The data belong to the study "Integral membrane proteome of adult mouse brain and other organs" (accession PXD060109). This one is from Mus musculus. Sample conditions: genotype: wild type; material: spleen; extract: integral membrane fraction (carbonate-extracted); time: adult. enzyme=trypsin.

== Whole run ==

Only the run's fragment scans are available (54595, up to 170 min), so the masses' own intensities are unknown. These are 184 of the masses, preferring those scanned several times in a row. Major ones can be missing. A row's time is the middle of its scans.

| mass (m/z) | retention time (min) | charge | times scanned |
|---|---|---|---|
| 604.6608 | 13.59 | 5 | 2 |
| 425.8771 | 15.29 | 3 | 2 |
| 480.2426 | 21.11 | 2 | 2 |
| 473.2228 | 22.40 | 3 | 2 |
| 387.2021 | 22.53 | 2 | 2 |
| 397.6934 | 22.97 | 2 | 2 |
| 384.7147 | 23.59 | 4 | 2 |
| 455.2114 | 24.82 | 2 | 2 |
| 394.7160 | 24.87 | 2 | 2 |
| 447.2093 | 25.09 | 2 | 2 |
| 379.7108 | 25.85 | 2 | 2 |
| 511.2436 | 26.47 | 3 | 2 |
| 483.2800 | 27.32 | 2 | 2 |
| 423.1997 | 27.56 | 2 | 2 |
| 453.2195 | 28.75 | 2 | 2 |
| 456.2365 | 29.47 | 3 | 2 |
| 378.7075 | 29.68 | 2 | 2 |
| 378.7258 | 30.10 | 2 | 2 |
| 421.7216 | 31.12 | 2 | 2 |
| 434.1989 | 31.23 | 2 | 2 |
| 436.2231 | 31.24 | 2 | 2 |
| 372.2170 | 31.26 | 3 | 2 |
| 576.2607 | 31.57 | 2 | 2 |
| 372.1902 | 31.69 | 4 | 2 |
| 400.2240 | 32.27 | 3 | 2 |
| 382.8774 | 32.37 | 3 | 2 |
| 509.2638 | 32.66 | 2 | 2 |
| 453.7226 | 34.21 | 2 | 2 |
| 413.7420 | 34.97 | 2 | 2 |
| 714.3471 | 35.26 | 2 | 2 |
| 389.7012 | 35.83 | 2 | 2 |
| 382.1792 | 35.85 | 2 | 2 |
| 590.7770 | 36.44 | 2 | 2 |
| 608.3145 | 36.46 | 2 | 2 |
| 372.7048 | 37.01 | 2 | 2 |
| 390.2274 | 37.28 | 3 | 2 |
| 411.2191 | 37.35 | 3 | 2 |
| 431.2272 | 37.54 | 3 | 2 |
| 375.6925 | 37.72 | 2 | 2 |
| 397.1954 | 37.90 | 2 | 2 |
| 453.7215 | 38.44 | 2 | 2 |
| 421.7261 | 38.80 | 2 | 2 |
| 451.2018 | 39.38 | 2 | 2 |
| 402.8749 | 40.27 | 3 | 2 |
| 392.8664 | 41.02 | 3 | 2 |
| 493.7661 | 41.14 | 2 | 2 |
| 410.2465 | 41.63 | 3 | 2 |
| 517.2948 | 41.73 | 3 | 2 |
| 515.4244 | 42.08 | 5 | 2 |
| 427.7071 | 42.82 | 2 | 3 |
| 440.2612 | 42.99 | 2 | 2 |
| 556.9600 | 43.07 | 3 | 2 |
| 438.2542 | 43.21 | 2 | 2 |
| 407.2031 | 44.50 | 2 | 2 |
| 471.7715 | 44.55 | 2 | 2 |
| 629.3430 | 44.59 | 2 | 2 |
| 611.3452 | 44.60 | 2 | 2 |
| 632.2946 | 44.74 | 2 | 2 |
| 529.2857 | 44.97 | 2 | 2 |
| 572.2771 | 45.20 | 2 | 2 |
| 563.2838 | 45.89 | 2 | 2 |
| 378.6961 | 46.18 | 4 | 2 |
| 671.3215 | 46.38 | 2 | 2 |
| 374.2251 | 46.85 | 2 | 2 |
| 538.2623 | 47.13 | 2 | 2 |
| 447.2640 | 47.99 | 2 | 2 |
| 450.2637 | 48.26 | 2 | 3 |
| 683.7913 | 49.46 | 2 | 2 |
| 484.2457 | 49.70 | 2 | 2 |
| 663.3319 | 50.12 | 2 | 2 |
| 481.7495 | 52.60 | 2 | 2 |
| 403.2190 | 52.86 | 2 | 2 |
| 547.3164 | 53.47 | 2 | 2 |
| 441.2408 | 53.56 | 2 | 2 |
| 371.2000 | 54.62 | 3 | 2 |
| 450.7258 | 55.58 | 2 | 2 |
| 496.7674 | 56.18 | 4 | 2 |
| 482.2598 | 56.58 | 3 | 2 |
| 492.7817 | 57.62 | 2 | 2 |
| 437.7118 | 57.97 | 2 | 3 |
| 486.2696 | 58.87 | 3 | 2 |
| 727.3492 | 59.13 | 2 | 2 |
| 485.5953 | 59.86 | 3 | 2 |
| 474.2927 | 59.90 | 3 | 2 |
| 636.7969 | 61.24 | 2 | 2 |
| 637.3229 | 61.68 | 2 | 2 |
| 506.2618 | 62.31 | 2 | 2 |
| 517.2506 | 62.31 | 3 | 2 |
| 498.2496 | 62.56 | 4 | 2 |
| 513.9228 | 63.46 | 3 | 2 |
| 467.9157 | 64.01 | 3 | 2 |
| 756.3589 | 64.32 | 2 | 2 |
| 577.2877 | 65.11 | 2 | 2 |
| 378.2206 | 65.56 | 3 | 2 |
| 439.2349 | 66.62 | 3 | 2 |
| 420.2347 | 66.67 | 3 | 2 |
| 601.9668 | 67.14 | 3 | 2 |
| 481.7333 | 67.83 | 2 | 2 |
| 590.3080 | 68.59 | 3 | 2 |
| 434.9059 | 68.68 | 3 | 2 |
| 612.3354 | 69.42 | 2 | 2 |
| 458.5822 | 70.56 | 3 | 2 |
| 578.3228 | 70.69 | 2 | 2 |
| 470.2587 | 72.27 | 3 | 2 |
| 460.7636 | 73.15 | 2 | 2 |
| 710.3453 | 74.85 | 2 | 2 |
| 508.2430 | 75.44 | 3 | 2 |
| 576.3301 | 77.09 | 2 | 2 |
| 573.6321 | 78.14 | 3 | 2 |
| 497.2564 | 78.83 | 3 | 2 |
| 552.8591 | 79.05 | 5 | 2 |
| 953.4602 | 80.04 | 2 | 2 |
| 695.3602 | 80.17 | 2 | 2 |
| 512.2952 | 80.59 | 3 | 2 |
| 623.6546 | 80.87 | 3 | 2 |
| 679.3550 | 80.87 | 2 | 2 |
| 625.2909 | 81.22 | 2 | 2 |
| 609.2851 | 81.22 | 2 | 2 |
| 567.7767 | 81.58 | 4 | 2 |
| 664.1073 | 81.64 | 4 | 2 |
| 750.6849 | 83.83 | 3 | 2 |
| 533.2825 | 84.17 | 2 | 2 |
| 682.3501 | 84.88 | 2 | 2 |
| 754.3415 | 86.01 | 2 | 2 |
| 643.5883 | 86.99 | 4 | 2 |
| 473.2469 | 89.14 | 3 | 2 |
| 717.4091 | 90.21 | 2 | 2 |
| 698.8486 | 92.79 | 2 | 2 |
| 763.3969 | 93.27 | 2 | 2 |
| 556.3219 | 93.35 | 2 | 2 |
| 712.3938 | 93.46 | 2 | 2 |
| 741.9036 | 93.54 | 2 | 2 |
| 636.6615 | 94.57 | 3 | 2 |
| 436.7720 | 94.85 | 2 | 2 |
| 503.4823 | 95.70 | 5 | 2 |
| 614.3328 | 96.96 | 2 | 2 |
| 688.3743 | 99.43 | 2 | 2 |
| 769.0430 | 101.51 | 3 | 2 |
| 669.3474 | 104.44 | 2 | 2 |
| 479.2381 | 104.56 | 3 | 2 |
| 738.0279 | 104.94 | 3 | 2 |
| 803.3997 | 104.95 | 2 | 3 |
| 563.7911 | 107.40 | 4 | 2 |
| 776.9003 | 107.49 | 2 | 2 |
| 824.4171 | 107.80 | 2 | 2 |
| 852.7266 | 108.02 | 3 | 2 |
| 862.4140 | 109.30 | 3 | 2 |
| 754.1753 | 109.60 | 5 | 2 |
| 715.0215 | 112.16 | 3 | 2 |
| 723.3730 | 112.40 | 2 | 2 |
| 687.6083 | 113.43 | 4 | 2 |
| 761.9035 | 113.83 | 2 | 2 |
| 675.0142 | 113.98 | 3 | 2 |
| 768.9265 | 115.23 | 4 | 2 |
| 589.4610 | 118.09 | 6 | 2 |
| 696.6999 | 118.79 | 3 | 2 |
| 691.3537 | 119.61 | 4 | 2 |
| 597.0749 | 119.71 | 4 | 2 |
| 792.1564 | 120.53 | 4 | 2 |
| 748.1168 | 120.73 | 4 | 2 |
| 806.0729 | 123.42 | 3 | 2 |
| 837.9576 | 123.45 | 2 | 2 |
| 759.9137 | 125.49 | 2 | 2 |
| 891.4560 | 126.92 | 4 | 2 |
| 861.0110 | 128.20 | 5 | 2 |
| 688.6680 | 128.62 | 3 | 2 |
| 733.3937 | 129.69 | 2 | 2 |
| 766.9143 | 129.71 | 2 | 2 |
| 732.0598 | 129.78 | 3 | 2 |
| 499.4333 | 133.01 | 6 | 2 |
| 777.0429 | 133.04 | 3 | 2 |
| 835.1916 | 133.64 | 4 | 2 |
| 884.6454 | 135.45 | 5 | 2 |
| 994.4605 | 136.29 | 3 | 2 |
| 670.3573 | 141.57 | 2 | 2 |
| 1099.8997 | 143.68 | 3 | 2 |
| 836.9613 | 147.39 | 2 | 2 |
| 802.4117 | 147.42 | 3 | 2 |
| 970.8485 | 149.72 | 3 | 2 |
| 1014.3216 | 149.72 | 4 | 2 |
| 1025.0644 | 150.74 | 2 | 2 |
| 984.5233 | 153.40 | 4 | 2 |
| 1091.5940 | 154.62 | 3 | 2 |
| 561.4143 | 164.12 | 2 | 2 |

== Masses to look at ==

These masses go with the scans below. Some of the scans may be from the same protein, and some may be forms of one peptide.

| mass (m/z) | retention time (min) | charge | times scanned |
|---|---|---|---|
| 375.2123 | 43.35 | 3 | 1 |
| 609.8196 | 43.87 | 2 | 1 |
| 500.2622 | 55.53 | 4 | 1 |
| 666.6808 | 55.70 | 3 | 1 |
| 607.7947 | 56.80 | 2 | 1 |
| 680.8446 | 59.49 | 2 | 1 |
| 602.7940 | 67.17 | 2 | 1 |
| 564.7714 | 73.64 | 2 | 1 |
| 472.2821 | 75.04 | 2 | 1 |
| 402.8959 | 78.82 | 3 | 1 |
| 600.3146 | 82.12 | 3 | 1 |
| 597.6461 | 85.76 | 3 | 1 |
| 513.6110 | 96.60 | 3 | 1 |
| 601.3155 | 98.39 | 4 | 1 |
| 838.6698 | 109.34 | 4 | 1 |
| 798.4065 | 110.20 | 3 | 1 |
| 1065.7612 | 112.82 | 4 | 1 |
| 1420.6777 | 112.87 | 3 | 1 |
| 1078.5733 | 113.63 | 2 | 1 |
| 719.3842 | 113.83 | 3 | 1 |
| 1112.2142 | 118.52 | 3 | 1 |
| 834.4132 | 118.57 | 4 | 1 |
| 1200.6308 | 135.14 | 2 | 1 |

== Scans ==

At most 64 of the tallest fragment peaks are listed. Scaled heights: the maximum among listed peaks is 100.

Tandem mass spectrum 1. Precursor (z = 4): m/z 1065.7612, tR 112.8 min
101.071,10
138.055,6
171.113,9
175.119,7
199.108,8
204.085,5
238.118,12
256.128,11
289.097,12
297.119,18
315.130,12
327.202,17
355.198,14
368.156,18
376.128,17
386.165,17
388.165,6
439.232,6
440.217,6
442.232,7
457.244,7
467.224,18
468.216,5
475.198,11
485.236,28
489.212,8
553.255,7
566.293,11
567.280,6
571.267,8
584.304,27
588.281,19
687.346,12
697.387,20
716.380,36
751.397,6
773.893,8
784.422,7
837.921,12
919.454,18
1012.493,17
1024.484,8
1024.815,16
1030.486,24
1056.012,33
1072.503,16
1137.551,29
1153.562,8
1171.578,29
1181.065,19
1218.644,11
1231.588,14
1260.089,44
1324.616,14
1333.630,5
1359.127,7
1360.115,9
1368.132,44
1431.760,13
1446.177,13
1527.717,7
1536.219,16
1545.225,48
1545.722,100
Assigned peaks:
175.119 → y1 +R
751.397 → y7
1218.644 → y11
1431.760 → y13 +GR
716.380 → y13^2+
773.893 → y14^2+ +D
837.921 → y15^2+ +Q
919.454 → y16^2+ +Y
1012.493 → y17^2+ +W
1056.012 → y18^2+ +S
1137.551 → y19^2+ +Y
1181.065 → y20^2+ +S
1231.588 → y21^2+ +T
1260.089 → y22^2+ +G
1324.616 → y23^2+ +E
1368.132 → y24^2+ +S
1446.177 → y26^2+ +GV
1545.225 → y28^2+ +PT
1030.486 → y28^3+
315.130 → b3 +EGQ
386.165 → b4 +A
485.236 → b5 +V
584.304 → b6 +V
697.387 → b7 +L
784.422 → b8 +S
1072.503 → b10 +C(+57.02)Q
1171.578 → b11 +V
1359.127 → y24-H2O^2+
1536.219 → y28-H2O^2+
297.119 → b3-H2O
368.156 → b4-H2O
467.224 → b5-H2O
566.293 → b6-H2O
567.280 → b6-NH3
1153.562 → b11-H2O
457.244 → a5
171.113 → internal-AV
199.108 → internal-PT
238.118 → internal-PTG-H2O
256.128 → internal-PTG
289.097 → internal-C(+57.02)Q
355.198 → internal-VPTG
376.128 → internal-SC(+57.02)Q
388.165 → internal-C(+57.02)QV
442.232 → internal-PTGVS
475.198 → internal-SC(+57.02)QV
489.212 → internal-LSC(+57.02)Q
101.071 → Q immonium
1545.722 → y28^2+ isotope
Top hit: EGQAVVLSC(+57.02)QVPTGVSEGTSYSWYQDGRPLQESTSSTLR
Reliability: 0.99
Protein: Sialoadhesin (Siglec1, Q62230)

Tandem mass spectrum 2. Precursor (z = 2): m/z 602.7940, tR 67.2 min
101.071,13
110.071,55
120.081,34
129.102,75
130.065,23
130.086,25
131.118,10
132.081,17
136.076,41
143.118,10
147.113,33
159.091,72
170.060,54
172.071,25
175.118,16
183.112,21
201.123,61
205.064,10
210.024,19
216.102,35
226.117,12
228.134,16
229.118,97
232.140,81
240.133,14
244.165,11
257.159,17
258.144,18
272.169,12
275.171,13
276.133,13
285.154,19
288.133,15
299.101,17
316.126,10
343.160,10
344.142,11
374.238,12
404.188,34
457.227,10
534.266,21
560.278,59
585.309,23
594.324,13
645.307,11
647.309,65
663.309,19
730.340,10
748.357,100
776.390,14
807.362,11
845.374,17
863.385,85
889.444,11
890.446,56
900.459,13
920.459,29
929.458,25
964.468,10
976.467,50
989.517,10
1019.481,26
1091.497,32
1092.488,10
Assigned peaks:
175.118 → y1 +R
232.140 → y2 +G
404.188 → y4 +GD
560.278 → y6 +GV
647.309 → y7 +S
748.357 → y8 +T
863.385 → y9 +D
976.467 → y10 +L
1091.497 → y11 +D
229.118 → b2 +LD
457.227 → b4 +LD
645.307 → b6 +TS
730.340 → y8-H2O
845.374 → y9-H2O
201.123 → a2
344.142 → internal-DLD
Top hit: LDLDTSGVGDGR
Reliability: 0.99
Protein: Sialoadhesin (Siglec1, Q62230)
Likely co-fragmented peptide: WENLEC(+57.02)VQK/2 at m/z 603.29, with y1 147.113, y2 275.171, b2 316.126, y3 374.238, y4 534.266, y5 663.309, y6 776.390, y8 1019.481

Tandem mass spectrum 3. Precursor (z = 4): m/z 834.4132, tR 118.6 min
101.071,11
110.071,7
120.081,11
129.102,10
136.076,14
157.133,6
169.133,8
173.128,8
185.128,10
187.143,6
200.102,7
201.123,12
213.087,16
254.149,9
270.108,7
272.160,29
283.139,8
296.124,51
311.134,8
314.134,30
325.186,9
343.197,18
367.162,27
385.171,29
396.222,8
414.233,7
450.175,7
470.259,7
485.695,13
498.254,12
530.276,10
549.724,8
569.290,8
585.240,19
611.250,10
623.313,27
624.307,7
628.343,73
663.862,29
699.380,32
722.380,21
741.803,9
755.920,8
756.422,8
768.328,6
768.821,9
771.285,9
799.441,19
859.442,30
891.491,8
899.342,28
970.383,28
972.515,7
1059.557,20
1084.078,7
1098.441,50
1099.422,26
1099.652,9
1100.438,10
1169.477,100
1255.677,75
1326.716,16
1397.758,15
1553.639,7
Assigned peaks:
623.313 → y5
722.380 → y6 +V
859.442 → y7 +H
972.515 → y8 +L
1059.557 → y9 +S
530.276 → y9^2+
1255.677 → y11 +PV
628.343 → y11^2+
1326.716 → y12 +A
663.862 → y12^2+
1397.758 → y13 +A
699.380 → y13^2+
755.920 → y14^2+ +L
799.441 → y15^2+ +S
891.491 → y17^2+ +IA
311.134 → b4
611.250 → b6 +YH
771.285 → b7 +C(+57.02)
899.342 → b8 +Q
450.175 → b8^2+
970.383 → b9 +A
485.695 → b9^2+
1098.441 → b10 +Q
549.724 → b10^2+
1169.477 → b11 +A
585.240 → b11^2+
741.803 → b14^2+ +PDT
1553.639 → b15 +A
768.328 → b15-H2O^2+
768.821 → b15-NH3^2+
283.139 → a4
157.133 → internal-AI-CO
173.128 → internal-SL-CO
185.128 → internal-AI
200.102 → internal-QA
201.123 → internal-SL
213.087 → internal-PD
254.149 → internal-IAS-H2O
272.160 → internal-IAS
296.124 → internal-PDT-H2O
314.134 → internal-PDT
343.197 → internal-AIAS
385.171 → internal-APDT
498.254 → internal-PDTAI
569.290 → internal-PDTAIA
101.071 → Q immonium
110.071 → H immonium
136.076 → Y immonium
756.422 → y14^2+ isotope
Top hit: (-17.03)-QAGAYHC(+57.02)QAQAPDTAIASLAAPVSLHVSYTPR
Reliability: 0.99
Protein: Sialoadhesin (Siglec1, Q62230)

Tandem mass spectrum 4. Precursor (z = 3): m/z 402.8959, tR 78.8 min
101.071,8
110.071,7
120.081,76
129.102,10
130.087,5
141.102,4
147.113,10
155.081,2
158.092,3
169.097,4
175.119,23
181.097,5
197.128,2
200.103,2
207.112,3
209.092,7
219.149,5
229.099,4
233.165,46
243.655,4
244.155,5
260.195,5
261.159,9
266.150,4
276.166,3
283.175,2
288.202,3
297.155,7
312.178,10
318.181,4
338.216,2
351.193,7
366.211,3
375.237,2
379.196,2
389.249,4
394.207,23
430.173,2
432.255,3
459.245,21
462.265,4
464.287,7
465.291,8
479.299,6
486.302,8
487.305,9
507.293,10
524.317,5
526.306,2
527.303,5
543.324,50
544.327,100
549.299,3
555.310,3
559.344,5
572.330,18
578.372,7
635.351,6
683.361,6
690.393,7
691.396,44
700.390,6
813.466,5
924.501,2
Assigned peaks:
175.119 → y1 +R
312.178 → y2 +H
459.245 → y3 +F
572.330 → y4 +L
700.390 → y5 +Q
813.466 → y6 +L
555.310 → y9^2+ +PAQ
266.150 → b3 +PPA
394.207 → b4 +Q
507.293 → b5 +L
635.351 → b6 +Q
158.092 → y1-NH3
683.361 → y5-NH3
924.501 → y7-NH3
366.211 → a4
479.299 → a5
297.155 → internal-PAQ
101.071 → Q immonium
110.071 → H immonium
120.081 → F immonium
Top hit: PPAQLQLFHR
Reliability: 0.99
Protein: Sialoadhesin (Siglec1, Q62230)

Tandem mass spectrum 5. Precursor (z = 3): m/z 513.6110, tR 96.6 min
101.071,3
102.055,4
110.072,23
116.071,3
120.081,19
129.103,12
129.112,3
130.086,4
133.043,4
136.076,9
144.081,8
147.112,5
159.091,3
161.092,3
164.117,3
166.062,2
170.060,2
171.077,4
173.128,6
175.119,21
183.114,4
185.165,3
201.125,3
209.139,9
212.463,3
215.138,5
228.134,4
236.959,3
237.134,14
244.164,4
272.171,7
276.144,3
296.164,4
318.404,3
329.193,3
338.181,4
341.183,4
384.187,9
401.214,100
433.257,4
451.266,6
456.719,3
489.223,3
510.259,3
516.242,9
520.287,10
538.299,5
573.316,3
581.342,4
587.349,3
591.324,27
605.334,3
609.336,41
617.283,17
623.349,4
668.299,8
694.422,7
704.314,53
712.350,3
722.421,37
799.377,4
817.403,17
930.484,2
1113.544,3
Assigned peaks:
175.119 → y1 +R
401.214 → y3 +PE
516.242 → y4 +D
617.283 → y5 +T
704.314 → y6 +S
817.403 → y7 +L
930.484 → y8 +L
237.134 → b2 +HV
338.181 → b3 +T
451.266 → b4 +L
538.299 → b5 +S
609.336 → b6 +A
722.421 → b7 +L
384.187 → y3-NH3
433.257 → b4-H2O
520.287 → b5-H2O
591.324 → b6-H2O
296.164 → b6-H2O^2+
209.139 → a2
581.342 → a6
694.422 → a7
173.128 → internal-VT-CO
183.114 → internal-VT-H2O
201.125 → internal-VT
215.138 → internal-TL
102.055 → E immonium
110.072 → H immonium
129.112 → R immonium
Top hit: HVTLSALLSTDPER
Reliability: 0.99
Protein: Sialoadhesin (Siglec1, Q62230)

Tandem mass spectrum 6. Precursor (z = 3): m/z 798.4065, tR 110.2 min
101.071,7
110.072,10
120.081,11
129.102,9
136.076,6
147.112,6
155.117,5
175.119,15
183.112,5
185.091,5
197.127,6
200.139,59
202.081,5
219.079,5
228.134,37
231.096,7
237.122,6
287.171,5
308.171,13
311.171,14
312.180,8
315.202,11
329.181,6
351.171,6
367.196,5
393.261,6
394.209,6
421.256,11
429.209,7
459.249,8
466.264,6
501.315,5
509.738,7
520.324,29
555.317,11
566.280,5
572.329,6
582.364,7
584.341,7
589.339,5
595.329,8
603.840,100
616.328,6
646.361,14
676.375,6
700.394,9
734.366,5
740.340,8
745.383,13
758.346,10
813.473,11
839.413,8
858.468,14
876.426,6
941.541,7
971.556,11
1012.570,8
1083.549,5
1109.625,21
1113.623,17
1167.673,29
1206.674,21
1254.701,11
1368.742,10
Against scan 4, the neutral mass is about 1186.53 Da heavier. Recurring here: that scan's y1, y2, y3, y4, y5, y6 and y9^2+.
Assigned peaks:
175.119 → y1 +R
312.180 → y2 +H
459.249 → y3 +F
572.329 → y4 +L
700.394 → y5 +Q
813.473 → y6 +L
941.541 → y7 +Q
1012.570 → y8 +A
1109.625 → y9 +P
555.317 → y9^2+
1206.674 → y10 +P
603.840 → y10^2+
308.171 → b3 +LGH
421.256 → b4 +L
520.324 → b5 +V
758.346 → b7 +C(+47.98)S
429.209 → b8^2+ +V
595.329 → y10-NH3^2+
740.340 → b7-H2O
839.413 → b8-H2O
393.261 → a4
200.139 → internal-VQ-CO
228.134 → internal-VQ
394.209 → internal-PPAQ
101.071 → Q immonium
110.072 → H immonium
120.081 → F immonium
Top hit: LGHLVC(+47.98)SVQSDPPAQLQLFHR
Reliability: 0.90
Protein: Sialoadhesin (Siglec1, Q62230)

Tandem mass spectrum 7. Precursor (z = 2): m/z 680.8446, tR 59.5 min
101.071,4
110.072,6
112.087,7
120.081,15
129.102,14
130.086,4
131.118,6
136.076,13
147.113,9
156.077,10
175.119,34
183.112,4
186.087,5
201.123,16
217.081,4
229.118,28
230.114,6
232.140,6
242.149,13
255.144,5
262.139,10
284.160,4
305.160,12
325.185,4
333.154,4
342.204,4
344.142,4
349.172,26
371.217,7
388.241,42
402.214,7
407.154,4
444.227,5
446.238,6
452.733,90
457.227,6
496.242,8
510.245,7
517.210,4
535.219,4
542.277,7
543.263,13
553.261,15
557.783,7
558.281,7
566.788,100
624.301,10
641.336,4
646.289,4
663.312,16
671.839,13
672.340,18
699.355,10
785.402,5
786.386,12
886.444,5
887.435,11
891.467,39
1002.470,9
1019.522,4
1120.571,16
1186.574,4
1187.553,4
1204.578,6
Relative to scan 2, the neutral mass is about 156.10 Da heavier. Recurring here: scan 2's b2, b4 and y1. Moved by the same mass: scan 2's y2 to 388.241 (y3 here).
Assigned peaks:
175.119 → y1 +R
388.241 → y3 +GR
402.214 → y8^2+
452.733 → y9^2+ +T
510.245 → y10^2+ +D
566.788 → y11^2+ +L
624.301 → y12^2+ +D
229.118 → b2 +LD
342.204 → b3 +L
457.227 → b4 +D
558.281 → b5 +T
1186.574 → b12
371.217 → y3-NH3
542.277 → y5-H2O
543.263 → y5-NH3
699.355 → y7-NH3
785.402 → y8-H2O
786.386 → y8-NH3
886.444 → y9-H2O
887.435 → y9-NH3
1002.470 → y10-NH3
557.783 → y11-H2O^2+
201.123 → a2
671.839 → prec-H2O^2+
672.340 → prec-NH3^2+
217.081 → internal-DT
344.142 → internal-DLD
112.087 → R-NH3 immonium
Top hit: LDLDTSGVGDGRR
Reliability: 0.99
Protein: Sialoadhesin (Siglec1, Q62230)

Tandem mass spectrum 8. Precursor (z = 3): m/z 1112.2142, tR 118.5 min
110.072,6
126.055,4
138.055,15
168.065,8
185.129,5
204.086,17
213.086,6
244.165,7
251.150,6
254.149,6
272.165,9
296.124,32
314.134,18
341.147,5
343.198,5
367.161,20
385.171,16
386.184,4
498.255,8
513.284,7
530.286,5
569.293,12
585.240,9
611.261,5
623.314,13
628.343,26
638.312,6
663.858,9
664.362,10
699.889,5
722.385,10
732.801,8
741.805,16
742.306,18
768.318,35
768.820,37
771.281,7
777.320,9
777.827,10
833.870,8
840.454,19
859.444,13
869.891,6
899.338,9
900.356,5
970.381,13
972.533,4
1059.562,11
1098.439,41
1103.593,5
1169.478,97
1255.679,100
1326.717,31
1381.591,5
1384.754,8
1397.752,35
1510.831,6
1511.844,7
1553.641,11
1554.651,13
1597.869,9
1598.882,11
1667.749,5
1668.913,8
Same neutral mass as scan 3, at another charge and at about the same time. The peaks in common include that scan's y8, y9, y9^2+, y11, y11^2+, y12, y12^2+ and y13.
Assigned peaks:
623.314 → y5
722.385 → y6 +V
859.444 → y7 +H
972.533 → y8 +L
1059.562 → y9 +S
530.286 → y9^2+
1255.679 → y11 +PV
628.343 → y11^2+
1326.717 → y12 +A
663.858 → y12^2+
1397.752 → y13 +A
1510.831 → y14 +L
1597.869 → y15 +S
1668.913 → y16 +A
611.261 → b6
771.281 → b7 +C(+57.02)
899.338 → b8 +Q
970.381 → b9 +A
1098.439 → b10 +Q
1169.478 → b11 +A
585.240 → b11^2+
741.805 → b14^2+ +PDT
1553.641 → b15 +A
777.320 → b15^2+
833.870 → b16^2+ +I
732.801 → b14-H2O^2+
768.318 → b15-H2O^2+
768.820 → b15-NH3^2+
185.129 → internal-AI
213.086 → internal-PD
251.150 → internal-LH
296.124 → internal-PDT-H2O
314.134 → internal-PDT
343.198 → internal-AIAS
385.171 → internal-APDT
498.255 → internal-PDTAI
569.293 → internal-PDTAIA
110.072 → H immonium
664.362 → y12^2+ isotope
742.306 → b14^2+ isotope
777.827 → b15^2+ isotope
1511.844 → y14 isotope
1554.651 → b15 isotope
1598.882 → y15 isotope
Top hit: (-17.03)-QAGAYHC(+57.02)QAQAPDTAIASLAAPVSLHVSYTPR
Reliability: 0.99
Protein: Sialoadhesin (Siglec1, Q62230)

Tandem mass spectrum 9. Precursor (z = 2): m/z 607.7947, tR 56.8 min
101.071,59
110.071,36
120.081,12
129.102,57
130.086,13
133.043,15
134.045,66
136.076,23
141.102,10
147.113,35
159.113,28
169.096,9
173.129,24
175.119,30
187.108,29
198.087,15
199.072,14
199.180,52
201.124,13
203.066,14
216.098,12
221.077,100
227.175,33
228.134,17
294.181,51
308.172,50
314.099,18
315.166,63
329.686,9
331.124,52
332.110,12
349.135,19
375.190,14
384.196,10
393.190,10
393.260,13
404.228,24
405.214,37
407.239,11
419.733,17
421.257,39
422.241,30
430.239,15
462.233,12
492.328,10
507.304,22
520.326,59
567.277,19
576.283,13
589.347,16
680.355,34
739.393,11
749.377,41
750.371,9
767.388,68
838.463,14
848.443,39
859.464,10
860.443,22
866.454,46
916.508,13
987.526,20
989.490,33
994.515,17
Compared with scan 6, this peptide measures about 1178.62 Da lighter. The peaks in common include that scan's b3, b4 and b5.
Assigned peaks:
134.045 → y1 +D
221.077 → y2 +S
349.135 → y3 +Q
308.172 → b3 +LGH
421.257 → b4 +L
520.326 → b5 +V
680.355 → b6 +C(+57.02)
767.388 → b7 +S
384.196 → b7^2+
866.454 → b8 +V
994.515 → b9 +Q
203.066 → y2-H2O
331.124 → y3-H2O
332.110 → y3-NH3
749.377 → b7-H2O
375.190 → b7-H2O^2+
848.443 → b8-H2O
393.260 → a4
492.328 → a5
739.393 → a7
838.463 → a8
159.113 → internal-SV-CO
169.096 → internal-SV-H2O
187.108 → internal-SV
198.087 → internal-QS-H2O
216.098 → internal-QS
228.134 → internal-VQ
315.166 → internal-SVQ
407.239 → internal-GHLV
101.071 → Q immonium
110.071 → H immonium
133.043 → C(cam) immonium
Top hit: LGHLVC(+57.02)SVQSD
Reliability: 0.99
Protein: Sialoadhesin (Siglec1, Q62230)

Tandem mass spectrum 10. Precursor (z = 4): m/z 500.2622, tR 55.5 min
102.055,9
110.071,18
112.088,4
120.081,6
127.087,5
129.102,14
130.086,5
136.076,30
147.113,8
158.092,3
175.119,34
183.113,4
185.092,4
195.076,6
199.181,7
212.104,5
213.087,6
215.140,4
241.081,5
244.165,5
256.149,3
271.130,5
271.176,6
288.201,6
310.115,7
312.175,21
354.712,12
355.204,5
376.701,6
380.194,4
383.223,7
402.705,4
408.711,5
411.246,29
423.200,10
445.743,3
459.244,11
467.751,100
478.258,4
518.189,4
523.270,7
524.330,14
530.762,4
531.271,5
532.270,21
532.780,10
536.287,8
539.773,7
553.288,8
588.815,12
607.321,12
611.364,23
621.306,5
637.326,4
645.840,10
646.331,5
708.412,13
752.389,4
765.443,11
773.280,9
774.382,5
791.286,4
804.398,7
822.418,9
Assigned peaks:
175.119 → y1 +R
553.288 → y5
467.751 → y8^2+ +PQR
312.175 → y8^3+
532.270 → y9^2+ +E
588.815 → y10^2+ +L
645.840 → y11^2+ +N
310.115 → b3 +GDH
423.200 → b4 +L
212.104 → b4^2+
536.287 → b5 +L
607.321 → b6 +A
822.418 → b8 +TN
532.780 → b10^2+ +LE
158.092 → y1-NH3
523.270 → y9-H2O^2+
637.326 → y11-NH3^2+
804.398 → b8-H2O
402.705 → b8-H2O^2+
459.244 → b9-H2O^2+
185.092 → internal-PS
102.055 → E immonium
110.071 → H immonium
112.088 → R-NH3 immonium
Top hit: GDHLLATNLEPQRPSHGR
Reliability: 0.99
Protein: Sialoadhesin (Siglec1, Q62230)

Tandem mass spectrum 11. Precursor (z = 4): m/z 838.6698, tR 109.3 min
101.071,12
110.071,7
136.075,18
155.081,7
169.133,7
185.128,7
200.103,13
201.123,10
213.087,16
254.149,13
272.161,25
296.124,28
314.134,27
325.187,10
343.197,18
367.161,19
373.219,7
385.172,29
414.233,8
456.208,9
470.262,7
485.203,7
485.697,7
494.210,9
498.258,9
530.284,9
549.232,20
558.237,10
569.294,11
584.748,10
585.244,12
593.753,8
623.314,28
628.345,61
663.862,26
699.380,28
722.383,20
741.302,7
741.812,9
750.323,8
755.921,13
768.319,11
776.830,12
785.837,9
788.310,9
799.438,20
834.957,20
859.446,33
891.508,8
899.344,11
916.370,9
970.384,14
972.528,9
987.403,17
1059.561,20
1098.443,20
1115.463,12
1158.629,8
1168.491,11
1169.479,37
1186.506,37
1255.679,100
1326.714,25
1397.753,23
Relative to scan 3, the neutral mass is about 17.03 Da heavier. Recurring here: scan 3's y11^2+, y12, y12^2+, y13, y13^2+, y14^2+, y15^2+ and y17^2+. Shifted by that mass, divided by the ion's charge: that scan's b7 to 788.310, b8 to 916.370, b9 to 987.403, b9^2+ to 494.210, b10 to 1115.463.
Assigned peaks:
373.219 → y3 +TPR
623.314 → y5 +SY
722.383 → y6 +V
859.446 → y7 +H
972.528 → y8 +L
1059.561 → y9 +S
530.284 → y9^2+
1158.629 → y10 +V
1255.679 → y11 +P
628.345 → y11^2+
1326.714 → y12 +A
663.862 → y12^2+
1397.753 → y13 +A
699.380 → y13^2+
755.921 → y14^2+ +L
799.438 → y15^2+ +S
834.957 → y16^2+ +A
891.508 → y17^2+ +I
200.103 → b2 +QA
788.310 → b7
916.370 → b8 +Q
987.403 → b9 +A
494.210 → b9^2+
1115.463 → b10 +Q
558.237 → b10^2+
1186.506 → b11 +A
593.753 → b11^2+
750.323 → b14^2+ +PDT
785.837 → b15^2+ +A
899.344 → b8-NH3
970.384 → b9-NH3
485.203 → b9-H2O^2+
485.697 → b9-NH3^2+
1098.443 → b10-NH3
549.232 → b10-H2O^2+
1168.491 → b11-H2O
1169.479 → b11-NH3
584.748 → b11-H2O^2+
585.244 → b11-NH3^2+
741.812 → b14-NH3^2+
776.830 → b15-H2O^2+
101.071 → a1
185.128 → internal-AI
201.123 → internal-SL
213.087 → internal-PD
254.149 → internal-IAS-H2O
272.161 → internal-IAS
296.124 → internal-PDT-H2O
314.134 → internal-PDT
343.197 → internal-AIAS
385.172 → internal-APDT
498.258 → internal-PDTAI
569.294 → internal-PDTAIA
110.071 → H immonium
136.075 → Y immonium
Top hit: QAGAYHC(+57.02)QAQAPDTAIASLAAPVSLHVSYTPR
Reliability: 0.99
Protein: Sialoadhesin (Siglec1, Q62230)

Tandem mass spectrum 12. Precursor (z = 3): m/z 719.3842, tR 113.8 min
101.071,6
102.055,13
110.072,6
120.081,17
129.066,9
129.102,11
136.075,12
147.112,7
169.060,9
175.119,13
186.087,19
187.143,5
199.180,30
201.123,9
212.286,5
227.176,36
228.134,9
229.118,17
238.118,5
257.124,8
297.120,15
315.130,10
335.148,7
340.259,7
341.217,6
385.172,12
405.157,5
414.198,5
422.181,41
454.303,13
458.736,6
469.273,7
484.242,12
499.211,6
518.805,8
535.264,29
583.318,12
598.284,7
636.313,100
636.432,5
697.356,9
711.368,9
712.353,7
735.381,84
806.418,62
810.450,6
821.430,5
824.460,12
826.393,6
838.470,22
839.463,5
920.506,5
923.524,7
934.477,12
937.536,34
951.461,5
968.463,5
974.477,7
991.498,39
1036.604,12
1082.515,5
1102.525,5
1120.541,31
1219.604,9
Assigned peaks:
175.119 → y1 +R
335.148 → y2 +C(+57.02)
422.181 → y3 +S
535.264 → y4 +L
636.313 → y5 +T
735.381 → y6 +V
806.418 → y7 +A
934.477 → y8 +Q
991.498 → y9 +G
1120.541 → y10 +E
1219.604 → y11 +V
227.176 → b2 +LL
340.259 → b3 +I
454.303 → b4 +N
838.470 → b8
937.536 → b9 +V
1036.604 → b10 +V
405.157 → y3-NH3
458.736 → y8-H2O^2+
974.477 → y9-NH3
1102.525 → y10-H2O
920.506 → b9-NH3
199.180 → a2
186.087 → internal-GQ
201.123 → internal-VT
228.134 → internal-IN
229.118 → internal-EV
257.124 → internal-GQA
297.120 → internal-EGQ-H2O
315.130 → internal-EGQ
341.217 → internal-LIN
385.172 → internal-PSAE
414.198 → internal-VEGQ
484.242 → internal-PSAEV
101.071 → Q immonium
102.055 → E immonium
Top hit: LLINPSAEVVEGQAVTLSC(+57.02)R
Reliability: 0.99
Protein: Sialoadhesin (Siglec1, Q62230)

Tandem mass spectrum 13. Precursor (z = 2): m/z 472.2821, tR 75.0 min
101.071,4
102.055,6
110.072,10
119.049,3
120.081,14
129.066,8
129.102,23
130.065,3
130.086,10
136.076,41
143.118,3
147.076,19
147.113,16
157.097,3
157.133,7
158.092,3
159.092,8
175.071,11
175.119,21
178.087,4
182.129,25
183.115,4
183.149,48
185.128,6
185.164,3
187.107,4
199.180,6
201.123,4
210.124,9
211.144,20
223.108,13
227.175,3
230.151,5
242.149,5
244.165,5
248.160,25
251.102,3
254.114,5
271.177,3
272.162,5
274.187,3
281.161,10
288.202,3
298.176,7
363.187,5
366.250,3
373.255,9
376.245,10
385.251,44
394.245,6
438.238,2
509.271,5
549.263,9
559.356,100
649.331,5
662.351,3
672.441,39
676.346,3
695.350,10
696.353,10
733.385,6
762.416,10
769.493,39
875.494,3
Assigned peaks:
175.119 → y1 +R
274.187 → y2 +V
373.255 → y3 +V
559.356 → y5 +SV
672.441 → y6 +L
769.493 → y7 +P
385.251 → y7^2+
175.071 → b2 +SS
158.092 → y1-NH3
271.177 → y5-H2O^2+
376.245 → y7-H2O^2+
254.114 → b3-H2O
147.076 → a2
298.176 → internal-SPL
Top hit: SSPLSVVVR
Reliability: 0.98
Protein: Sialoadhesin (Siglec1, Q62230)

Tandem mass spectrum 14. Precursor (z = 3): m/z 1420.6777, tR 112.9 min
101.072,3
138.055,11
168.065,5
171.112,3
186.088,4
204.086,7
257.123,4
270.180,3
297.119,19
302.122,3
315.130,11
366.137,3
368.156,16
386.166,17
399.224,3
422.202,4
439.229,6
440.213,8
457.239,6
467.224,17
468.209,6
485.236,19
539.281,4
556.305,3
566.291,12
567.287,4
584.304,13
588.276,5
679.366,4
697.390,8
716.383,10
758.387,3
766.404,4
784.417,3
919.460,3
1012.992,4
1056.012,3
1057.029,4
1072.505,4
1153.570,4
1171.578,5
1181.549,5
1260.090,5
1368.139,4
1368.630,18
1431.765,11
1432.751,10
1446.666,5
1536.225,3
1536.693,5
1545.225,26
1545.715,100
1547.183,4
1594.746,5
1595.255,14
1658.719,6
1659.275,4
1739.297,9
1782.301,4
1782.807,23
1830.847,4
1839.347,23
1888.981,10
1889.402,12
The same neutral mass as scan 1, in a different charge state and at about the same time. Shared peaks include that scan's b11, y13, y13^2+, y16^2+, y18^2+, y22^2+, y24^2+ and y28^2+.
Assigned peaks:
1431.765 → y13
716.383 → y13^2+
919.460 → y16^2+ +YQD
1056.012 → y18^2+ +SW
1260.090 → y22^2+
1368.139 → y24^2+ +SE
1545.225 → y28^2+
1594.746 → y29^2+ +V
1782.301 → y32^2+ +SC(+57.02)Q
315.130 → b3 +EGQ
386.166 → b4 +A
485.236 → b5 +V
584.304 → b6 +V
697.390 → b7 +L
784.417 → b8 +S
1072.505 → b10 +C(+57.02)Q
1171.578 → b11 +V
1536.225 → y28-H2O^2+
1536.693 → y28-NH3^2+
297.119 → b3-H2O
368.156 → b4-H2O
467.224 → b5-H2O
468.209 → b5-NH3
566.291 → b6-H2O
567.287 → b6-NH3
679.366 → b7-H2O
766.404 → b8-H2O
1153.570 → b11-H2O
457.239 → a5
556.305 → a6
171.112 → internal-AV
186.088 → internal-GQ
257.123 → internal-GQA
270.180 → internal-AVV
101.072 → Q immonium
1595.255 → y29^2+ isotope
Top hit: EGQAVVLSC(+57.02)QVPTGVSEGTSYSWYQDGRPLQESTSSTLR
Reliability: 0.90
Protein: Sialoadhesin (Siglec1, Q62230)

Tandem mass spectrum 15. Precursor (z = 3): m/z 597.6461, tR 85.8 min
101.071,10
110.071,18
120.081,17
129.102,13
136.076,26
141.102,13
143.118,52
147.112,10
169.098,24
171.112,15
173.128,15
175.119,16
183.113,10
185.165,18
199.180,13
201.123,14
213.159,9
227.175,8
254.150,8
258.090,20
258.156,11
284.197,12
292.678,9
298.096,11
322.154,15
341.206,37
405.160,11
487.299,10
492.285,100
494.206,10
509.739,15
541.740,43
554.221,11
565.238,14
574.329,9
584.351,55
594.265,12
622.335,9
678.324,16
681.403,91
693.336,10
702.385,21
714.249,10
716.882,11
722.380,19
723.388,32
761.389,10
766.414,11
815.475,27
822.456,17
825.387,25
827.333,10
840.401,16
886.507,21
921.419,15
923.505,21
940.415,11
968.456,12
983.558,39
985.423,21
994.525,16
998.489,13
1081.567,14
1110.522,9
Assigned peaks:
175.119 → y1 +R
487.299 → y4 +AQL
584.351 → y5 +P
292.678 → y5^2+
681.403 → y6 +P
341.206 → y6^2+
998.489 → y9 +DSD
171.112 → b2 +GI
284.197 → b3 +L
1110.522 → b10
143.118 → a2
101.071 → Q immonium
110.071 → H immonium
Top hit: GILLC(+57.02)HVDSDPPAQLR
Reliability: 0.90
Protein: Sialoadhesin (Siglec1, Q62230)
Likely co-fragmented peptide: IPC(+57.02)FLAGDM(+15.99)R/2 at m/z 598.28, with y2 322.154, y4 494.206, y5 565.238, y6 678.324, y7 825.387, y8 985.423

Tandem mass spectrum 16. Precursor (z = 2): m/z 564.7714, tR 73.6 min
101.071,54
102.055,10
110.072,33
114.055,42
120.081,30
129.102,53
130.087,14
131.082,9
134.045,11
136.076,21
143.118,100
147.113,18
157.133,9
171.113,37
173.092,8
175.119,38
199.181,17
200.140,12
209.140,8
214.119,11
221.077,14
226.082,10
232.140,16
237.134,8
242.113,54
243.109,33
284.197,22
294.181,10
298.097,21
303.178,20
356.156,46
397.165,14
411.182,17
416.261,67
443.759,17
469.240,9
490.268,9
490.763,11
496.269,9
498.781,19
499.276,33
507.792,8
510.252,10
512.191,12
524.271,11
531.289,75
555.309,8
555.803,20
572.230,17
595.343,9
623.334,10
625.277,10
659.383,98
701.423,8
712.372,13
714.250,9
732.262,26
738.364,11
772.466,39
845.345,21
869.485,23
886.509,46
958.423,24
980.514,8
Assigned peaks:
134.045 → y1 +D
221.077 → y2 +S
572.230 → y5 +HVD
732.262 → y6 +C(+57.02)
845.345 → y7 +L
958.423 → y8 +L
171.113 → b2 +GI
284.197 → b3 +L
714.250 → y6-H2O
143.118 → a2
397.165 → internal-C(+57.02)HV
411.182 → internal-LC(+57.02)H
510.252 → internal-LC(+57.02)HV
512.191 → internal-C(+57.02)HVD
110.072 → H immonium
Top hit: GILLC(+57.02)HVDSD
Reliability: 0.99
Protein: Sialoadhesin (Siglec1, Q62230)

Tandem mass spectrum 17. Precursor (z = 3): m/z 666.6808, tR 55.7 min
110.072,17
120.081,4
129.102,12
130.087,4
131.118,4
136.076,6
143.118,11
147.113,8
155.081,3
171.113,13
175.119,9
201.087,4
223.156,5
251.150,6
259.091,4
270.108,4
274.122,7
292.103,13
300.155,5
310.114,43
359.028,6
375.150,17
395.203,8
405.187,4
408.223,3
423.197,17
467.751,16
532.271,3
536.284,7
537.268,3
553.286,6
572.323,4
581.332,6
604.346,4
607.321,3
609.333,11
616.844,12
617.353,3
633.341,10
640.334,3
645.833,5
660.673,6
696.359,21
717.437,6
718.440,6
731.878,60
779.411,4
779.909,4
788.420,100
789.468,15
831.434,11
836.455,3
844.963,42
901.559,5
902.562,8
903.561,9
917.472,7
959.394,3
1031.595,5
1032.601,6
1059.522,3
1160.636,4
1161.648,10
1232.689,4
The same neutral mass as scan 10, in a different charge state and at about the same time. Shared peaks include scan 10's b4, b5, b6, y1, y5, y8^2+, y9^2+ and y11^2+.
Assigned peaks:
175.119 → y1 +R
553.286 → y5
467.751 → y8^2+ +PQR
532.271 → y9^2+ +E
645.833 → y11^2+ +NL
696.359 → y12^2+ +T
731.878 → y13^2+ +A
788.420 → y14^2+ +L
844.963 → y15^2+ +L
609.333 → y16^3+ +H
310.114 → b3 +GDH
423.197 → b4 +L
536.284 → b5 +L
607.321 → b6 +A
779.411 → y14-H2O^2+
779.909 → y14-NH3^2+
836.455 → y15-NH3^2+
292.103 → b3-H2O
405.187 → b4-H2O
395.203 → a4
660.673 → prec-H2O^3+
223.156 → internal-HL-CO
251.150 → internal-HL
110.072 → H immonium
Top hit: GDHLLATNLEPQRPSHGR
Reliability: 0.99
Protein: Sialoadhesin (Siglec1, Q62230)

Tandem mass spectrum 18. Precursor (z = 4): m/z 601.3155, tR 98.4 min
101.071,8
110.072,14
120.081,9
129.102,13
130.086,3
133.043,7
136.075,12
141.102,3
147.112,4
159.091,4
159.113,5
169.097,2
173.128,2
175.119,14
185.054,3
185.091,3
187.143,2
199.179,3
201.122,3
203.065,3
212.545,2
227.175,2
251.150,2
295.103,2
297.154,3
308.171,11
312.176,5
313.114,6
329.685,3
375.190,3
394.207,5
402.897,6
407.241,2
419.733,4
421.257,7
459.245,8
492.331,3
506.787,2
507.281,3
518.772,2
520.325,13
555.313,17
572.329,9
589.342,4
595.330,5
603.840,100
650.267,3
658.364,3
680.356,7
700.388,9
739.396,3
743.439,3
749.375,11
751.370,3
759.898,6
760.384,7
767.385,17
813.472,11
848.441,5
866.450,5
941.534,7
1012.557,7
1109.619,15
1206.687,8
Against scan 6, the neutral mass is about 9.04 Da heavier. Recurring here: that scan's y5, y6, y7, y8, y9, y9^2+, y10 and y10^2+. Moved by the same mass: that scan's b7 to 767.385.
Assigned peaks:
175.119 → y1 +R
312.176 → y2 +H
459.245 → y3 +F
572.329 → y4 +L
700.388 → y5 +Q
813.472 → y6 +L
407.241 → y6^2+
941.534 → y7 +Q
1012.557 → y8 +A
506.787 → y8^2+
1109.619 → y9 +P
555.313 → y9^2+
1206.687 → y10 +P
603.840 → y10^2+
402.897 → y10^3+
308.171 → b3 +LGH
421.257 → b4 +L
520.325 → b5 +V
680.356 → b6 +C(+57.02)
767.385 → b7 +S
866.450 → b8 +V
595.330 → y10-NH3^2+
759.898 → y13-H2O^2+
760.384 → y13-NH3^2+
749.375 → b7-H2O
375.190 → b7-H2O^2+
848.441 → b8-H2O
492.331 → a5
739.396 → a7
141.102 → internal-PA-CO
169.097 → internal-PA
185.054 → internal-SD-H2O
203.065 → internal-SD
251.150 → internal-HL
297.154 → internal-PAQ
394.207 → internal-PPAQ
101.071 → Q immonium
110.072 → H immonium
120.081 → F immonium
133.043 → C(cam) immonium
Top hit: LGHLVC(+57.02)SVQSDPPAQLQLFHR
Reliability: 0.99
Protein: Sialoadhesin (Siglec1, Q62230)

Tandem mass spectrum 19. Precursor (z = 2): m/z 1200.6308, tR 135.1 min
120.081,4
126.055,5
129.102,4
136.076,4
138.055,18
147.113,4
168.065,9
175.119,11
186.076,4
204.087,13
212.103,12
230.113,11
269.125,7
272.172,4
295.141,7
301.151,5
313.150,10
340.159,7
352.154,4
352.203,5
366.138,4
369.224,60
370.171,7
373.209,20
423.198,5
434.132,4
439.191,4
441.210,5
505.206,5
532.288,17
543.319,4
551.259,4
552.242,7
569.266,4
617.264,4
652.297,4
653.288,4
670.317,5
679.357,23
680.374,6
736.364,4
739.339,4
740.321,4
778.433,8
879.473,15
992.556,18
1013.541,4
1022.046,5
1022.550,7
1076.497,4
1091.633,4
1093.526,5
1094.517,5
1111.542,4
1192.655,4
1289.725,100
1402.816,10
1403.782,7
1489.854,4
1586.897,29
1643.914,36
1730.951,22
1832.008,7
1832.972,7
Assigned peaks:
175.119 → y1 +R
272.172 → y2 +P
369.224 → y3 +P
532.288 → y4 +Y
679.357 → y5 +F
879.473 → y7 +TV
992.556 → y8 +L
1091.633 → y9 +V
1289.725 → y11 +PT
1402.816 → y12 +L
1489.854 → y13 +S
1586.897 → y14 +P
1643.914 → y15 +G
1730.951 → y16 +S
1832.008 → y17 +T
1022.046 → y19^2+ +PN
230.113 → b2 +TQ
301.151 → b3 +A
569.266 → b6 +GPN
670.317 → b7 +T
1111.542 → b12
1013.541 → y19-NH3^2+
212.103 → b2-H2O
340.159 → b4-H2O
551.259 → b6-H2O
552.242 → b6-NH3
653.288 → b7-NH3
739.339 → b8-H2O
740.321 → b8-NH3
1093.526 → b12-H2O
1094.517 → b12-NH3
269.125 → internal-GPN
295.141 → internal-PNT-H2O
313.150 → internal-PNT
370.171 → internal-GPNT
120.081 → F immonium
136.076 → Y immonium
1022.550 → y19^2+ isotope
Top hit: TQAGPNTSGPSLPTVLTVFYPPR
Reliability: 0.99
Protein: Sialoadhesin (Siglec1, Q62230)

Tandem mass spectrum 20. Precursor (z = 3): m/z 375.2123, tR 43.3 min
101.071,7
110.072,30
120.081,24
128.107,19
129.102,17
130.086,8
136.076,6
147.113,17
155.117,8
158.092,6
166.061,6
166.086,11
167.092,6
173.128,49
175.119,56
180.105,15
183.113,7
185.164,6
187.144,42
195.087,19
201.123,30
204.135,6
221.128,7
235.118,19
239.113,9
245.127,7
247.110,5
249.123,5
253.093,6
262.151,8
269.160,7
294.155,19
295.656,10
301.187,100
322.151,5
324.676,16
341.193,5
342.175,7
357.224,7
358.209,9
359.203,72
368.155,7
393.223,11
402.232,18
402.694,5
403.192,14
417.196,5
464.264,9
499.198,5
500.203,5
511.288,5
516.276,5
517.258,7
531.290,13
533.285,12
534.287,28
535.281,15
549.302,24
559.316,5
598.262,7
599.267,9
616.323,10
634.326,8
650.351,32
Assigned peaks:
175.119 → y1 +R
262.151 → y2 +S
359.203 → y3 +P
180.105 → y3^2+
559.316 → y5 +SL
195.087 → b2 +GH
294.155 → b3 +V
393.223 → b4 +V
464.264 → b5 +A
158.092 → y1-NH3
245.127 → y2-NH3
341.193 → y3-H2O
342.175 → y3-NH3
634.326 → b7-H2O
167.092 → a2
110.072 → H immonium
Top hit: GHVVATSLPSR
Reliability: 0.99
Protein: Sialoadhesin (Siglec1, Q62230)

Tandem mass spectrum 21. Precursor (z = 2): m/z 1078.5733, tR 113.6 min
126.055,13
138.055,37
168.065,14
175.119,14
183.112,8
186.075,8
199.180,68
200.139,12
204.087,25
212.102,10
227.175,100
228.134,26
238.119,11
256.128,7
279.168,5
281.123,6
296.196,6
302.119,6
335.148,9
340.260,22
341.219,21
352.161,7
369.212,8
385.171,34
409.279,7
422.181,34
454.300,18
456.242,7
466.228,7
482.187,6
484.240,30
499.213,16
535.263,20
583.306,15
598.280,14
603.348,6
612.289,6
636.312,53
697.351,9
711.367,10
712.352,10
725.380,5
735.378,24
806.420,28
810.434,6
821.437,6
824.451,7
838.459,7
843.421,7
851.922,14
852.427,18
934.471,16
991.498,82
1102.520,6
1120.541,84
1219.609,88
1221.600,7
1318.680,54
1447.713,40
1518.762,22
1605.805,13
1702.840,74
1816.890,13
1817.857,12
The same neutral mass as scan 12, at another charge and at about the same time. Recurring here: scan 12's y4, y5, y6, y7, y8, y9, y10 and y11.
Assigned peaks:
175.119 → y1 +R
335.148 → y2 +C(+57.02)
422.181 → y3 +S
535.263 → y4 +L
636.312 → y5 +T
735.378 → y6 +V
806.420 → y7 +A
934.471 → y8 +Q
991.498 → y9 +G
1120.541 → y10 +E
1219.609 → y11 +V
1318.680 → y12 +V
1447.713 → y13 +E
1518.762 → y14 +A
1605.805 → y15 +S
1702.840 → y16 +P
851.922 → y16^2+
1816.890 → y17 +N
227.175 → b2 +LL
340.260 → b3 +I
454.300 → b4 +N
838.459 → b8
1102.520 → y10-H2O
843.421 → y16-NH3^2+
821.437 → b8-NH3
199.180 → a2
200.139 → internal-IN-CO
212.102 → internal-NP
228.134 → internal-IN
238.119 → internal-PSA-H2O
256.128 → internal-PSA
341.219 → internal-LIN
385.171 → internal-PSAE
484.240 → internal-PSAEV
583.306 → internal-PSAEVV
852.427 → y16^2+ isotope
Top hit: LLINPSAEVVEGQAVTLSC(+57.02)R
Reliability: 0.99
Protein: Sialoadhesin (Siglec1, Q62230)

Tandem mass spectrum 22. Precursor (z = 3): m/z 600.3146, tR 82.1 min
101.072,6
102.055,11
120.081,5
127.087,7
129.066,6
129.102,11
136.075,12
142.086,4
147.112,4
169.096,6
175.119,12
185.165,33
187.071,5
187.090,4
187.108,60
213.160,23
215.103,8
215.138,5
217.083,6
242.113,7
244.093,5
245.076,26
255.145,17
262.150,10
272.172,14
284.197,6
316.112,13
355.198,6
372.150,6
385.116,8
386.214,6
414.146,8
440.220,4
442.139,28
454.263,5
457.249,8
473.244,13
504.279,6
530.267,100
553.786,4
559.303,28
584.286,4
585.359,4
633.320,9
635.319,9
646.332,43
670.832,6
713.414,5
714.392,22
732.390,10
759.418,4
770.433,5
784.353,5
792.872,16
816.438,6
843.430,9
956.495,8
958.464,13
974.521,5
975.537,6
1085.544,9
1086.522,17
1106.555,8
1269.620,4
Assigned peaks:
175.119 → y1 +R
272.172 → y2 +P
386.214 → y3 +N
473.244 → y4 +S
530.267 → y5 +G
714.392 → y7 +LA
843.430 → y8 +E
958.464 → y9 +D
1086.522 → y11 +GA
213.160 → b2 +LV
284.197 → b3 +A
585.359 → b6 +STL
713.414 → b7 +Q
770.433 → b8 +G
956.495 → b10 +AD
1085.544 → b11 +E
255.145 → y2-NH3
584.286 → y6-NH3
454.263 → b5-H2O
185.165 → a2
129.066 → internal-GA
187.071 → internal-AD
215.138 → internal-TL
217.083 → internal-DE-CO
244.093 → internal-GAD
245.076 → internal-DE
316.112 → internal-ADE
372.150 → internal-QGAD
101.072 → Q immonium
102.055 → E immonium
Top hit: LVASTLQGADELAGSNPR
Reliability: 0.99
Protein: Sialoadhesin (Siglec1, Q62230)
Likely co-fragmented peptide: DVDEAYMNKVELESR/3 at m/z 599.95, with b2 215.103, y2 262.150, y4 504.279, y5 633.320, y6 732.390, y8 974.521

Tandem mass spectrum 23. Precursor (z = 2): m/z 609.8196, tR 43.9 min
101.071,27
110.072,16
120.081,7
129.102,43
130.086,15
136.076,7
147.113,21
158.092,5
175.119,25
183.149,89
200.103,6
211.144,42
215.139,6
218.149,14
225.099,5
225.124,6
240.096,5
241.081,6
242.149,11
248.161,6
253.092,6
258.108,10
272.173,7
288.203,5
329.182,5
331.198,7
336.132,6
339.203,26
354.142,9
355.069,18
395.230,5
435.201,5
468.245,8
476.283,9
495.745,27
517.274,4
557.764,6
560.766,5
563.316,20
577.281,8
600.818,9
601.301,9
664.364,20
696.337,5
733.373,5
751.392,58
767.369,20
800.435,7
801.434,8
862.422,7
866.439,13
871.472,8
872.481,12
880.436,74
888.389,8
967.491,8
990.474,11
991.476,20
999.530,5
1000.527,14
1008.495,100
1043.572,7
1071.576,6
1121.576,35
Assigned peaks:
175.119 → y1 +R
288.203 → y2 +L
476.283 → y4 +ST
563.316 → y5 +S
664.364 → y6 +T
751.392 → y7 +S
880.436 → y8 +E
1008.495 → y9 +Q
1121.576 → y10 +L
211.144 → b2 +PL
339.203 → b3 +Q
468.245 → b4 +E
158.092 → y1-NH3
862.422 → y8-H2O
991.476 → y9-NH3
495.745 → y9-H2O^2+
183.149 → a2
600.818 → prec-H2O^2+
601.301 → prec-NH3^2+
215.139 → internal-TL
240.096 → internal-QE-H2O
242.149 → internal-LQ
258.108 → internal-QE
101.071 → Q immonium
Top hit: PLQESTSSTLR
Reliability: 0.99
Protein: Sialoadhesin (Siglec1, Q62230)

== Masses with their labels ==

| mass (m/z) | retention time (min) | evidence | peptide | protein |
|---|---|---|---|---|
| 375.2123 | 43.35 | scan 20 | GHVVATSLPSR | Siglec1 |
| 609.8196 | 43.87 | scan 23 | PLQESTSSTLR | Siglec1 |
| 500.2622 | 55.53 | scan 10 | GDHLLATNLEPQRPSHGR | Siglec1 |
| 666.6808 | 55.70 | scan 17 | GDHLLATNLEPQRPSHGR | Siglec1 |
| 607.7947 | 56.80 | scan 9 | LGHLVC(+57.02)SVQSD | Siglec1 |
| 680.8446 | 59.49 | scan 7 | LDLDTSGVGDGRR | Siglec1 |
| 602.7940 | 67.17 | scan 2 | LDLDTSGVGDGR | Siglec1 |
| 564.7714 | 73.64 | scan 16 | GILLC(+57.02)HVDSD | Siglec1 |
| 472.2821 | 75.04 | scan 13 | SSPLSVVVR | Siglec1 |
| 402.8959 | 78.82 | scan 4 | PPAQLQLFHR | Siglec1 |
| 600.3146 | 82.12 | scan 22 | LVASTLQGADELAGSNPR | Siglec1 |
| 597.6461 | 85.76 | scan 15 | GILLC(+57.02)HVDSDPPAQLR | Siglec1 |
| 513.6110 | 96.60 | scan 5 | HVTLSALLSTDPER | Siglec1 |
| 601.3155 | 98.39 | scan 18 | LGHLVC(+57.02)SVQSDPPAQLQLFHR | Siglec1 |
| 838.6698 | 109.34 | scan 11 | QAGAYHC(+57.02)QAQAPDTAIASLAAPVSLHVSYTPR | Siglec1 |
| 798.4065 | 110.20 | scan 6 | LGHLVC(+47.98)SVQSDPPAQLQLFHR | Siglec1 |
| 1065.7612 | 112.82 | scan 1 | EGQAVVLSC(+57.02)QVPTGVSEGTSYSWYQDGRPLQESTSSTLR | Siglec1 |
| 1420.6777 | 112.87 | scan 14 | EGQAVVLSC(+57.02)QVPTGVSEGTSYSWYQDGRPLQESTSSTLR | Siglec1 |
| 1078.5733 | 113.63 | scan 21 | LLINPSAEVVEGQAVTLSC(+57.02)R | Siglec1 |
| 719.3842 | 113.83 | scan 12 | LLINPSAEVVEGQAVTLSC(+57.02)R | Siglec1 |
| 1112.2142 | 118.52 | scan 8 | (-17.03)-QAGAYHC(+57.02)QAQAPDTAIASLAAPVSLHVSYTPR | Siglec1 |
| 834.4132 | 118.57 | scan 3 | (-17.03)-QAGAYHC(+57.02)QAQAPDTAIASLAAPVSLHVSYTPR | Siglec1 |
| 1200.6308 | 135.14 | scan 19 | TQAGPNTSGPSLPTVLTVFYPPR | Siglec1 |

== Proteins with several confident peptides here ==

- Scans 1, 2, 3, 4, 5, 6, 7, 8, 9, 10, 11, 12, 13, 14, 15, 16, 17, 18, 19, 20, 21, 22 and 23: 17 peptides of Sialoadhesin (Siglec1, Q62230). These scans cover residues 402-410, 514-533, 578-600, 608-636, 641-651, 828-845, 904-942, 950-1016 and 1019-1036 of its 1695 residues.